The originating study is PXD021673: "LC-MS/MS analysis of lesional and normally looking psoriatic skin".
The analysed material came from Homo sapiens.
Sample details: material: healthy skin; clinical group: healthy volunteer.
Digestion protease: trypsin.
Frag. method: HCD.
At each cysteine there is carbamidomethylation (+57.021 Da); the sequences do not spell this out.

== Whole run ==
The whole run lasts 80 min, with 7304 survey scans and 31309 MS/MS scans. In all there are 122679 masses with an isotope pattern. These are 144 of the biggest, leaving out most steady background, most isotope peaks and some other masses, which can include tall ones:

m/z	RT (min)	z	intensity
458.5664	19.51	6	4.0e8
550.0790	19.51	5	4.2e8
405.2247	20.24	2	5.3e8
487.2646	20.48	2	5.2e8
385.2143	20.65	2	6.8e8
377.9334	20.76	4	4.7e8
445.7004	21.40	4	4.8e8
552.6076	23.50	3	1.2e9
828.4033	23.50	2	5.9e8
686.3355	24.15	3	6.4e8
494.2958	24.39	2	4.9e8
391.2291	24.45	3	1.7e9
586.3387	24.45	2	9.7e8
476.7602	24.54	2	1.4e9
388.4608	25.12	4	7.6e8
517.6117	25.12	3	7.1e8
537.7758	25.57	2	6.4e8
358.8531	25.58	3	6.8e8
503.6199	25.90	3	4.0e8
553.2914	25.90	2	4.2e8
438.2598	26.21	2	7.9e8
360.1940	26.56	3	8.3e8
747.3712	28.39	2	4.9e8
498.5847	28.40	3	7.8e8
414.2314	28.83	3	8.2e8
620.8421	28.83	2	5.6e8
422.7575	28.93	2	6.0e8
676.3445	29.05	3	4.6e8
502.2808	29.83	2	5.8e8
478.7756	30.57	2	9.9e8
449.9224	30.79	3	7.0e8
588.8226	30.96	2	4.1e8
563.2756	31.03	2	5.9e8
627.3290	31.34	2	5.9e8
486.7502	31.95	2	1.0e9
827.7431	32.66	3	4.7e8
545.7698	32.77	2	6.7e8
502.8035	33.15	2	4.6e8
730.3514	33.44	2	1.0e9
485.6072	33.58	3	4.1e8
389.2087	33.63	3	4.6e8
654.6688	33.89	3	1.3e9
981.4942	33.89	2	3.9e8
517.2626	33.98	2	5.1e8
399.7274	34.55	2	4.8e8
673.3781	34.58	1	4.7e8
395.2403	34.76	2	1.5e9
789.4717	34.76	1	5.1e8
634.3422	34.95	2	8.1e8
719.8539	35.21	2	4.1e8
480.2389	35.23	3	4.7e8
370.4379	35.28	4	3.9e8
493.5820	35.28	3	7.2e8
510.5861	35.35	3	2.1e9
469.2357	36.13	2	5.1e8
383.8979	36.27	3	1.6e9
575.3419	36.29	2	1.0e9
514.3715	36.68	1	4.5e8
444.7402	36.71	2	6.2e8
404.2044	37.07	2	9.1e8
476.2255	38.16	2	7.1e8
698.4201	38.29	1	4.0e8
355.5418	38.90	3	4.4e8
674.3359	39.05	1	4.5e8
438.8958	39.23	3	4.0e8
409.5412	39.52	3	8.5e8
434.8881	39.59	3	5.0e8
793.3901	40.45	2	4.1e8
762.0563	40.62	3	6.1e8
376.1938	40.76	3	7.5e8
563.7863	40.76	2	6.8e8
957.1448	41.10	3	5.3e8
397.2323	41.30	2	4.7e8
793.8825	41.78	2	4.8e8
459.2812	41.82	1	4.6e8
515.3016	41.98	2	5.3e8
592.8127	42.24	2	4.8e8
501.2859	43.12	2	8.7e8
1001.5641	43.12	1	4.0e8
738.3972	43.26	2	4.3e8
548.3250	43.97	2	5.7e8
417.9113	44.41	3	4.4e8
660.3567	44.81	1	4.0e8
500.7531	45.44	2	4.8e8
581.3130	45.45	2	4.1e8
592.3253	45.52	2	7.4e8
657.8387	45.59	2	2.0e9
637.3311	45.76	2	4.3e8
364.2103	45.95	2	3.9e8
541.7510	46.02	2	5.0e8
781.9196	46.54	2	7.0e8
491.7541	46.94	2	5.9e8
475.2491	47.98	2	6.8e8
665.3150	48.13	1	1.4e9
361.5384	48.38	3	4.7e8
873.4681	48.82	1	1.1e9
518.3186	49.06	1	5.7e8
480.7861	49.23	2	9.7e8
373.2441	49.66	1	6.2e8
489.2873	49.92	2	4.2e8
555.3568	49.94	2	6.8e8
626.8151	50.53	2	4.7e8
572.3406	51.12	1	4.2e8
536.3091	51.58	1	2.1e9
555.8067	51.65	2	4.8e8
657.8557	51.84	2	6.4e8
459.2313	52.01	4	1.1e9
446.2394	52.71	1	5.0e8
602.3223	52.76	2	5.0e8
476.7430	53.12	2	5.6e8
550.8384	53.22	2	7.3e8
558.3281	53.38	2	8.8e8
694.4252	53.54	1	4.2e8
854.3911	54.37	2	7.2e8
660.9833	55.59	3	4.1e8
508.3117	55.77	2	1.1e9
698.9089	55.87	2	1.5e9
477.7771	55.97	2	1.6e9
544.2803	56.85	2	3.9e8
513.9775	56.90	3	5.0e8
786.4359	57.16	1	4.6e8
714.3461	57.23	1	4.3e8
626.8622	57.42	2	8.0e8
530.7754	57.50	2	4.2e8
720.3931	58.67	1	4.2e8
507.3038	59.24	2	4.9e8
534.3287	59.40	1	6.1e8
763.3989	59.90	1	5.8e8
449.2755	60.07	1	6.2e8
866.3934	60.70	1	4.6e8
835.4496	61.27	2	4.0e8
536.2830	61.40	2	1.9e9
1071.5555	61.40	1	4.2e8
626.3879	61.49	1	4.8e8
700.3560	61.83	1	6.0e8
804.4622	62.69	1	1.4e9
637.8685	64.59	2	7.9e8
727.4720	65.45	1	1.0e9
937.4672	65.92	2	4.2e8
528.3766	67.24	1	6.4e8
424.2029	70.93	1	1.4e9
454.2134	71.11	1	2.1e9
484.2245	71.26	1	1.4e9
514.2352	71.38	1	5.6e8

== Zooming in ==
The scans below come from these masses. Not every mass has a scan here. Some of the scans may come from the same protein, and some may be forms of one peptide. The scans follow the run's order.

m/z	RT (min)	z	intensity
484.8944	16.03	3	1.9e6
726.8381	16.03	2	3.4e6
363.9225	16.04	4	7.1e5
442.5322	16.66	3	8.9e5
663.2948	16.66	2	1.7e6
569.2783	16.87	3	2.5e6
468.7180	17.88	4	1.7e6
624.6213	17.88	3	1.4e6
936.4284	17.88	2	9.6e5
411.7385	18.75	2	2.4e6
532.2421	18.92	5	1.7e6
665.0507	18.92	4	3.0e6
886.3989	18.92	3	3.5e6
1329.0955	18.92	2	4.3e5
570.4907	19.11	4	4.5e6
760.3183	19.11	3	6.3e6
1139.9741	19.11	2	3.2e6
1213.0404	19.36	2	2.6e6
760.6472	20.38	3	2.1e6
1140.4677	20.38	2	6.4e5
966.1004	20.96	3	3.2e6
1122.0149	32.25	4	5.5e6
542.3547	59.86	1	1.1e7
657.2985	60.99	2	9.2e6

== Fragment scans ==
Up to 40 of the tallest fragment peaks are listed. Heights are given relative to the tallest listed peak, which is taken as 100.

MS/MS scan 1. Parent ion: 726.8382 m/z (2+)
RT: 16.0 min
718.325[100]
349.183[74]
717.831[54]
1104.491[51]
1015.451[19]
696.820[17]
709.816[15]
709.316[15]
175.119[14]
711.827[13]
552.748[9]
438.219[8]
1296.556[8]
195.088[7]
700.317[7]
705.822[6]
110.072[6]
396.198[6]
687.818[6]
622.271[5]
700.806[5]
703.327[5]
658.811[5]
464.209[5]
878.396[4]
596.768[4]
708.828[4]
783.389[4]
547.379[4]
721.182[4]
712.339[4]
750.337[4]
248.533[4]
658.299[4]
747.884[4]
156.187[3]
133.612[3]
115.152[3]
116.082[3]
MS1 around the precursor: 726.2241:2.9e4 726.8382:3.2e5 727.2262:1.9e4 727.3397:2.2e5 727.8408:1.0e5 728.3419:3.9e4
Assignment: HGSRHQQSADSSR
Est. probability: 99%
Alternative assignments: none
Fragment assignments: 110.072 [imm(H)], 175.119 [y1], 195.088 [b2], 349.183 [y3], 438.219 [b4], 464.209 [y4], 552.748 [b10(2+)], 622.271 [y6], 717.831 [p-18(2+)], 718.325 [p-17(2+)], 750.337 [y7], 878.396 [y8], 1015.451 [y9], 1104.491 [b10]

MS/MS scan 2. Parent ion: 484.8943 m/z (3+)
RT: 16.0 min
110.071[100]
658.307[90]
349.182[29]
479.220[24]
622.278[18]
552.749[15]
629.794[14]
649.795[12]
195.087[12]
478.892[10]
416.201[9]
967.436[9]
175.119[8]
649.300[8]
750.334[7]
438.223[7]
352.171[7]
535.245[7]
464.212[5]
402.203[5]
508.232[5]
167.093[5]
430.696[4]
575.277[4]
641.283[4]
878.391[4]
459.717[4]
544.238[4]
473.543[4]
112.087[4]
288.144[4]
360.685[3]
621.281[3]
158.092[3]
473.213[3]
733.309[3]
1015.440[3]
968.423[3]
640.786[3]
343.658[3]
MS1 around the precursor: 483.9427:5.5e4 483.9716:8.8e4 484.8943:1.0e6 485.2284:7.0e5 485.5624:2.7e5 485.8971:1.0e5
Same neutral mass as scan 1, in a different charge state and at about the same time. Shared peaks include that scan's b10(2+), y1, y3, y4, y6, y7, y8 and y9.
Assignment: HGSRHQQSADSSR
Est. probability: 99%
Alternative assignments: none
Fragment assignments: 110.071 [imm(H)], 112.087 [imm(R-17)], 158.092 [y1-17], 167.093 [a2], 175.119 [y1], 195.087 [b2], 288.144 [b5(2+)], 343.658 [b6-17(2+)], 349.182 [y3], 352.171 [b6(2+)], 416.201 [b7(2+)], 430.696 [y8-18(2+)], 438.223 [b4], 459.717 [b8(2+)], 464.212 [y4], 478.892 [p-18(3+)], 479.220 [p-17(3+)], 508.232 [y9(2+)], 535.245 [y5], 544.238 [b10-17(2+)], 552.749 [b10(2+)], 575.277 [b5], 621.281 [y11-17(2+)], 622.278 [y6], 629.794 [y11(2+)], 649.300 [y12-18(2+)], 649.795 [y12-17(2+)], 658.307 [y12(2+)], 733.309 [y7-17], 750.334 [y7], 878.391 [y8], 1015.440 [y9]

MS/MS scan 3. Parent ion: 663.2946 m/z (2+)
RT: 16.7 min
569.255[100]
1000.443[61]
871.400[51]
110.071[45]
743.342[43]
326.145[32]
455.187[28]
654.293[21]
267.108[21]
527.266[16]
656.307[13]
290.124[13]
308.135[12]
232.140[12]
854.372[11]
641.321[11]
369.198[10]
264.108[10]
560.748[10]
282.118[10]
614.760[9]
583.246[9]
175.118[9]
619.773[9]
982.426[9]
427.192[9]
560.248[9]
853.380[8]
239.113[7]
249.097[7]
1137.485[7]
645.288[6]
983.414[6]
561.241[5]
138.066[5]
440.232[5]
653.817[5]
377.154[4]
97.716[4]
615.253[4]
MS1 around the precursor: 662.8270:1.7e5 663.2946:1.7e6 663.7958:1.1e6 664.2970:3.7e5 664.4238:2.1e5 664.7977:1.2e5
Assignment: STHEQSESAHGR
Est. probability: 99%
Alternative assignments: none
Fragment assignments: 110.071 [imm(H)], 175.118 [y1], 232.140 [y2], 239.113 [int(TH)], 249.097 [int(HE-18)], 267.108 [int(HE)], 308.135 [b3-18], 326.145 [b3], 369.198 [y3], 427.192 [y8-18(2+)], 440.232 [y4], 455.187 [b4], 527.266 [y5], 560.248 [y10-18(2+)], 560.748 [y10-18(2+) 13C], 569.255 [y10(2+)], 583.246 [b5], 619.773 [y11(2+)], 654.293 [p-18(2+)], 656.307 [y6], 743.342 [y7], 853.380 [y8-18], 854.372 [y8-17], 871.400 [y8], 982.426 [y9-18], 983.414 [y9-17], 1000.443 [y9]

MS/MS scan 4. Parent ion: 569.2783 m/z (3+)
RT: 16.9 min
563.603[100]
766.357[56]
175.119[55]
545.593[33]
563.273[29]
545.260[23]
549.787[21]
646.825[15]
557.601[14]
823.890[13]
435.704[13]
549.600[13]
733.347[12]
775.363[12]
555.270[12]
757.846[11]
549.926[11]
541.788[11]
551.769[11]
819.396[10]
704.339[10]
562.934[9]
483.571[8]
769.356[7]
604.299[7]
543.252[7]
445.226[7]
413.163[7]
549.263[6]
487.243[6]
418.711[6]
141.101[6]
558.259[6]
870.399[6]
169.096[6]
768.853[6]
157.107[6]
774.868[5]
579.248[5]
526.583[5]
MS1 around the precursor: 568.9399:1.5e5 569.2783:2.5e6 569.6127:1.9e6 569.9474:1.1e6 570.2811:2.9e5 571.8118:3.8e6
Assignment: RGGRQGSHHEQSVDR
Est. probability: 90%
Alternative assignments: none
Fragment assignments: 157.107 [y1-18], 175.119 [y1], 418.711 [b8(2+)], 435.704 [y7(2+)], 487.243 [b9(2+)], 543.252 [b10-17(2+)], 551.769 [b10(2+)], 563.273 [p-18(3+)], 563.603 [p-17(3+)], 604.299 [y5], 733.347 [y6], 757.846 [b14-17(2+)], 766.357 [b14(2+)], 775.363 [y14(2+)], 819.396 [b8-17], 870.399 [y7]

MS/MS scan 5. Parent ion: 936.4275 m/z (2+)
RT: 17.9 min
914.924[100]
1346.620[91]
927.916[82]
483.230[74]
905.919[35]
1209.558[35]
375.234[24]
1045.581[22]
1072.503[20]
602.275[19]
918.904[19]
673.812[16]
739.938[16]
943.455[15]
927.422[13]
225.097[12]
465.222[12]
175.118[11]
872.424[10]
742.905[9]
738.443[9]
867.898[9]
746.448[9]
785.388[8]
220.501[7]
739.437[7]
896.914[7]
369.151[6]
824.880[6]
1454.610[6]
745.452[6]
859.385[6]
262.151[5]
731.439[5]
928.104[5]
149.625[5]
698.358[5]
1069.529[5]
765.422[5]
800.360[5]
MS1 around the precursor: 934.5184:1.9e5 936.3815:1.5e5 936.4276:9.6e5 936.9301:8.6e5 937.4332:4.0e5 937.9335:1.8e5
Assignment: HSGSR[Deamidated]HHEASSHADISR
Est. probability: 90%
Alternative assignments: none
Fragment assignments: 175.118 [y1], 225.097 [b2], 262.151 [y2], 369.151 [b4], 375.234 [y3], 673.812 [y12(2+)], 698.358 [y6], 785.388 [y7], 800.360 [b7], 859.385 [y16-17(2+)], 867.898 [y16(2+)], 872.424 [y8], 927.422 [p-18(2+)], 927.916 [p-17(2+)], 943.455 [y9], 1072.503 [y10], 1209.558 [y11], 1346.620 [y12]

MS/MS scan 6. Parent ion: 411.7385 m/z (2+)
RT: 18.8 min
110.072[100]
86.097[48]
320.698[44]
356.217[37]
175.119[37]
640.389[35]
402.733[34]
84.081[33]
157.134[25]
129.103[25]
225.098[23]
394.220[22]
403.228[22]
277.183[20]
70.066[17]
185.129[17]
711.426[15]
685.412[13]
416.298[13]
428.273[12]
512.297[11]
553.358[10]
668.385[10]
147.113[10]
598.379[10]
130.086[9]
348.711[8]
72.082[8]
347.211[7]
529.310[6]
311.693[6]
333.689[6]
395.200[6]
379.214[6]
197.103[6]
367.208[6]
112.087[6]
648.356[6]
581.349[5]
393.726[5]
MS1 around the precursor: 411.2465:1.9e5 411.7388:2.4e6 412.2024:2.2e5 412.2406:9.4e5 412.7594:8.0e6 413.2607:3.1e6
Assignment: HSGIPRR
Est. probability: 80%
Alternative assignments: none
Fragment assignments: 70.066 [imm(P)], 86.097 [imm(L/I)], 110.072 [imm(H)], 112.087 [imm(R-17)], 175.119 [y1], 197.103 [a2], 225.098 [b2], 367.208 [a4], 395.200 [b4], 402.733 [p-18(2+)], 403.228 [p-17(2+)], 428.273 [y3], 581.349 [y5-17], 598.379 [y5], 648.356 [b6], 668.385 [y6-17], 685.412 [y6]

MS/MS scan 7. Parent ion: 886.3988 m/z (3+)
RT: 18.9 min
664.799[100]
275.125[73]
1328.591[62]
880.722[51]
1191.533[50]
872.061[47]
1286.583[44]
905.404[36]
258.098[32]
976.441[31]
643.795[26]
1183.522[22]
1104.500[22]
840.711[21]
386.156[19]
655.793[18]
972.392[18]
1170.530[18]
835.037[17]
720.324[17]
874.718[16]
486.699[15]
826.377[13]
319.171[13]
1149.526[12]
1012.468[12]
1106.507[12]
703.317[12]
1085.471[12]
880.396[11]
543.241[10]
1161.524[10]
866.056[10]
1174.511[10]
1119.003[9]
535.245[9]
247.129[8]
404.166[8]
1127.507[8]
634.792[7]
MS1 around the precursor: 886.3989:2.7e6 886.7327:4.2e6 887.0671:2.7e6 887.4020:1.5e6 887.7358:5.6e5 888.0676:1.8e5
Assignment: HHEASSHADISR[Deamidated]HSQAGQGQSEGSR
Est. probability: 90%
Alternative assignments: none
Fragment assignments: 247.129 [a2], 275.125 [b2], 319.171 [y3], 386.156 [b3-18], 404.166 [b3], 486.699 [b9(2+)], 535.245 [y5], 543.241 [b10(2+)], 655.793 [y13-18(2+)], 664.799 [y13(2+)], 720.324 [y7], 840.711 [y24(3+)], 880.396 [p-18(3+)], 880.722 [p-17(3+)], 905.404 [y9], 972.392 [b9], 976.441 [y10], 1085.471 [b10], 1104.500 [y11], 1119.003 [y22-17(2+)], 1127.507 [y22(2+)], 1174.511 [y12-17], 1183.522 [y23-17(2+)], 1191.533 [y12], 1328.591 [y13]

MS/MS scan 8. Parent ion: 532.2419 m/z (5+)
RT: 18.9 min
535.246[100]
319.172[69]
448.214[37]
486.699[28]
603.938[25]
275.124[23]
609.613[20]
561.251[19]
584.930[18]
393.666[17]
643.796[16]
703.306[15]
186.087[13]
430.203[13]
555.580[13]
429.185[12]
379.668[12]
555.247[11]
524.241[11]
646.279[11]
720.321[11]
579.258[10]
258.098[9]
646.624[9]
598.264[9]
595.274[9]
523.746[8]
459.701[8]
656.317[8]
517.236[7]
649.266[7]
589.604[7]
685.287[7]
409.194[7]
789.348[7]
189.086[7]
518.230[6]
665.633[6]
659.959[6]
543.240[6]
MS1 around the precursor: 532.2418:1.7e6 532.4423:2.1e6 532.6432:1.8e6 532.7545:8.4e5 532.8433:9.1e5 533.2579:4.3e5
Assignment: HHEASSHADISRHSQ[Deamidated]AGQGQSEGSR
Est. probability: 40%
Alternative assignments: HHEASSHADISRHSQAGQ[Deamidated]GQSEGSR, 25%; HHEASSHADISR[Deamidated]HSQAGQGQSEGSR, 15%
The fragments leave the site open.
Fragment assignments (best match): 186.087 [int(GQ)], 275.124 [b2], 319.172 [y3], 393.666 [b7(2+)], 429.185 [b8(2+)], 430.203 [y4-18], 448.214 [y4], 486.699 [b9(2+)], 517.236 [y5-18], 535.246 [y5], 543.240 [b10(2+)], 561.251 [b15(3+)], 584.930 [b16(3+)], 603.938 [b17(3+)], 646.279 [y6-17], 646.624 [b18(3+)], 649.266 [b6], 665.633 [b19(3+)], 720.321 [y7]

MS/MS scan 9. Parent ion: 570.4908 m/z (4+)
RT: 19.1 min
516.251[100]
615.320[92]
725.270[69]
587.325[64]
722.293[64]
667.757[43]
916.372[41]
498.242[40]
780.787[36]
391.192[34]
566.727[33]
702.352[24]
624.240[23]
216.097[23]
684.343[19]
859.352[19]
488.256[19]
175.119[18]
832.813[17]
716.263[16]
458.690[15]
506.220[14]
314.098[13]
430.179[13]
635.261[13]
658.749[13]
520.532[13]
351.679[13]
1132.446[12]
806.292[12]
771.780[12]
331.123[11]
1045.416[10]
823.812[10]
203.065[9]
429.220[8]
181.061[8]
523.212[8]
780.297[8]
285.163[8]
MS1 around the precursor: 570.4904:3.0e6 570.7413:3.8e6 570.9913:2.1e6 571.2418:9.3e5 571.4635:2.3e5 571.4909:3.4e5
Assignment: RQGSSVSQDSDSEGHSEDSER
Est. probability: 99%
Alternative assignments: none
Fragment assignments: 175.119 [y1], 203.065 [int(DS)], 216.097 [int(SQ)], 285.163 [b2], 331.123 [int(SQD)], 351.679 [b7(2+)], 391.192 [y3], 429.220 [b4], 430.179 [y7(2+)], 458.690 [y8(2+)], 488.256 [a5], 498.242 [b5-18], 506.220 [y4], 516.251 [b5], 523.212 [y9(2+)], 566.727 [y10(2+)], 587.325 [a6], 615.320 [b6], 624.240 [y11(2+)], 635.261 [y5], 658.749 [y12-18(2+)], 667.757 [y12(2+)], 684.343 [b7-18], 702.352 [b7], 716.263 [y13-18(2+)], 722.293 [y6], 725.270 [y13(2+)], 780.297 [y14-18(2+)], 780.787 [y14-17(2+)], 823.812 [y15-18(2+)], 832.813 [y15(2+)], 859.352 [y7], 916.372 [y8], 1045.416 [y9], 1132.446 [y10]

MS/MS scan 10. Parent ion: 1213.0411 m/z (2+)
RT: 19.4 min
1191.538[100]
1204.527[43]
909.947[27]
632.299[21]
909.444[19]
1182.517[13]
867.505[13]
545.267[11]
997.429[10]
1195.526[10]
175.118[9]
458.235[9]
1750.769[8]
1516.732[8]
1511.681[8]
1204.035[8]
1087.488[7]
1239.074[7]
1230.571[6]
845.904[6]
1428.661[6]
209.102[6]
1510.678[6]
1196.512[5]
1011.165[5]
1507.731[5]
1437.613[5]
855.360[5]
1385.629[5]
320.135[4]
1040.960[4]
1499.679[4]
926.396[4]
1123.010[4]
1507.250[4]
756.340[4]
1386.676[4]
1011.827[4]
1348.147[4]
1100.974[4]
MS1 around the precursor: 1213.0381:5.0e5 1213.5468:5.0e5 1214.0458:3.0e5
Assignment: HAETSSGGQAASSHEQAR[Deamidated]SSPGER
Est. probability: 80%
Alternative assignments: HAETSSGGQAASSHEQ[Deamidated]ARSSPGER, 10%
The fragments leave the site open.
Fragment assignments (best match): 175.118 [y1], 209.102 [b2], 320.135 [b3-18], 458.235 [y4], 545.267 [y5], 632.299 [y6], 855.360 [b9], 926.396 [b10], 997.429 [b11], 1204.035 [p-18(2+)], 1204.527 [p-17(2+)], 1428.661 [y13], 1437.613 [b15], 1499.679 [y14]

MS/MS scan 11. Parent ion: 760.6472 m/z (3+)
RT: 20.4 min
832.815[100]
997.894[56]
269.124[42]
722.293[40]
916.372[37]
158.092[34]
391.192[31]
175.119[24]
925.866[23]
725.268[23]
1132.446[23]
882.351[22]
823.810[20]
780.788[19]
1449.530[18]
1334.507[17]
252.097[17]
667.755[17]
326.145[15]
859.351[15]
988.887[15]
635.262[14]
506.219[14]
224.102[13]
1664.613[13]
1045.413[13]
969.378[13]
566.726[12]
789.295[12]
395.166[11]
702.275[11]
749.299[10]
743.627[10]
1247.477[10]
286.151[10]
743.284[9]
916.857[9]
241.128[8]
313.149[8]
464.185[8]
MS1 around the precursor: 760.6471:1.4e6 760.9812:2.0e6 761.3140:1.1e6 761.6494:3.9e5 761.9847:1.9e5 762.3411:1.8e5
Relative to scan 9, the neutral mass is about 0.99 Da heavier. Shared peaks include scan 9's y7, y8, y9, y10, y10(2+), y12(2+), y13(2+) and y15(2+). Shifted by that mass: that scan's b2 to 286.151.
Assignment: R[Deamidated]QGSSVSQDSDSEGHSEDSER
Est. probability: 99%
Alternative assignments: none
Fragment assignments: 158.092 [y1-17], 175.119 [y1], 269.124 [b2-17], 286.151 [b2], 326.145 [b3-17], 391.192 [y3], 506.219 [y4], 566.726 [y10(2+)], 635.262 [y5], 667.755 [y12(2+)], 722.293 [y6], 725.268 [y13(2+)], 780.788 [y14-17(2+)], 789.295 [y14(2+)], 823.810 [y15-18(2+)], 832.815 [y15(2+)], 859.351 [y7], 882.351 [y16(2+)], 916.372 [y8], 916.857 [y17-18(2+)], 925.866 [y17(2+)], 969.378 [y18(2+)], 988.887 [b19(2+)], 997.894 [y19(2+)], 1045.413 [y9], 1132.446 [y10], 1247.477 [y11], 1334.507 [y12], 1449.530 [y13], 1664.613 [y15]

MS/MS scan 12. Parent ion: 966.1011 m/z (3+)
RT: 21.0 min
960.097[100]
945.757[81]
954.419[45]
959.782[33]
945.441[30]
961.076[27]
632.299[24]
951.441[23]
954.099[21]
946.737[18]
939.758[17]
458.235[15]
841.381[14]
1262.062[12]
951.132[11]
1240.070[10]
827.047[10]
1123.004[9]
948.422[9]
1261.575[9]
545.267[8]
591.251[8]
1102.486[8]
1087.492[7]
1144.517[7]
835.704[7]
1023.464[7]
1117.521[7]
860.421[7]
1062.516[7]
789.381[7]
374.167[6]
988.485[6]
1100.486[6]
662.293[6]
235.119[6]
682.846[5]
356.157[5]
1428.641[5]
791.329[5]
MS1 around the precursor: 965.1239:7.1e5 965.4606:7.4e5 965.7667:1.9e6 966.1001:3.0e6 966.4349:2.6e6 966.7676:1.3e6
Assignment: QSGTPHAETSSGGQAASSHEQ[Deamidated]ARSSPGER as its M+1 isotope
Est. probability: 90%
Alternative assignments: none
Fragment assignments: 235.119 [int(PH)], 356.157 [b4-18], 374.167 [b4], 458.235 [y4], 545.267 [y5], 591.251 [b6-17], 632.299 [y6], 662.293 [b7-17], 791.329 [b8-17], 841.381 [y16-17(2+)], 954.419 [b20(2+)], 960.097 [p-17(3+)], 988.485 [y9], 1100.486 [y10-17], 1117.521 [y10], 1144.517 [y23(2+)], 1261.575 [y25(2+)], 1428.641 [y13]

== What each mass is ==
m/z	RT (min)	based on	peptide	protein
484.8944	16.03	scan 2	HGSRHQQSADSSR	FLG
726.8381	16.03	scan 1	HGSRHQQSADSSR	FLG
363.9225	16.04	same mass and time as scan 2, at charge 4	HGSRHQQSADSSR	FLG
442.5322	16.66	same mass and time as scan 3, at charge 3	STHEQSESAHGR	FLG
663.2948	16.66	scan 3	STHEQSESAHGR	FLG
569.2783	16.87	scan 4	RGGRQGSHHEQSVDR	FLG
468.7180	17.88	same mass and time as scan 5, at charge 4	HSGSR[Deamidated]HHEASSHADISR	FLG
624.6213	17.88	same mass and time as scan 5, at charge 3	HSGSR[Deamidated]HHEASSHADISR	FLG
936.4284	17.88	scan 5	HSGSR[Deamidated]HHEASSHADISR	FLG
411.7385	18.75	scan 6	HSGIPRR (uncertain)	FLG, if the peptide is right
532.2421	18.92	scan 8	HHEASSHADISRHSQ[Deamidated]AGQGQSEGSR (site uncertain)	FLG
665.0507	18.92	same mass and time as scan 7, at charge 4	HHEASSHADISR[Deamidated]HSQAGQGQSEGSR	FLG
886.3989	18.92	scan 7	HHEASSHADISR[Deamidated]HSQAGQGQSEGSR	FLG
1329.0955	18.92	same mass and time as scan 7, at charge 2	HHEASSHADISR[Deamidated]HSQAGQGQSEGSR	FLG
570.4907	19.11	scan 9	RQGSSVSQDSDSEGHSEDSER	FLG
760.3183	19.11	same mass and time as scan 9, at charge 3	RQGSSVSQDSDSEGHSEDSER	FLG
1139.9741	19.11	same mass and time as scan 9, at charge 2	RQGSSVSQDSDSEGHSEDSER	FLG
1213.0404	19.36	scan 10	HAETSSGGQAASSHEQAR[Deamidated]SSPGER (site uncertain)	FLG
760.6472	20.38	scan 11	R[Deamidated]QGSSVSQDSDSEGHSEDSER	FLG
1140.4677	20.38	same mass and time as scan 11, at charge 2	R[Deamidated]QGSSVSQDSDSEGHSEDSER	FLG
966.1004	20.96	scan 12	QSGTPHAETSSGGQAASSHEQ[Deamidated]ARSSPGER as its M+1 isotope	FLG
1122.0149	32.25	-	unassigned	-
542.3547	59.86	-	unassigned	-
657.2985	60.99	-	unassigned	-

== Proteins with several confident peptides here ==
- Scans 1, 2, 3, 4, 5, 7, 8, 9, 10, 11 and 12: 8 peptides of Filaggrin (FLG, P20930). These scans cover residues 908-937, 941-961, 1004-1045, 1122-1133 and 1173-1187 of its 4061 residues. Scan 6 may belong here too.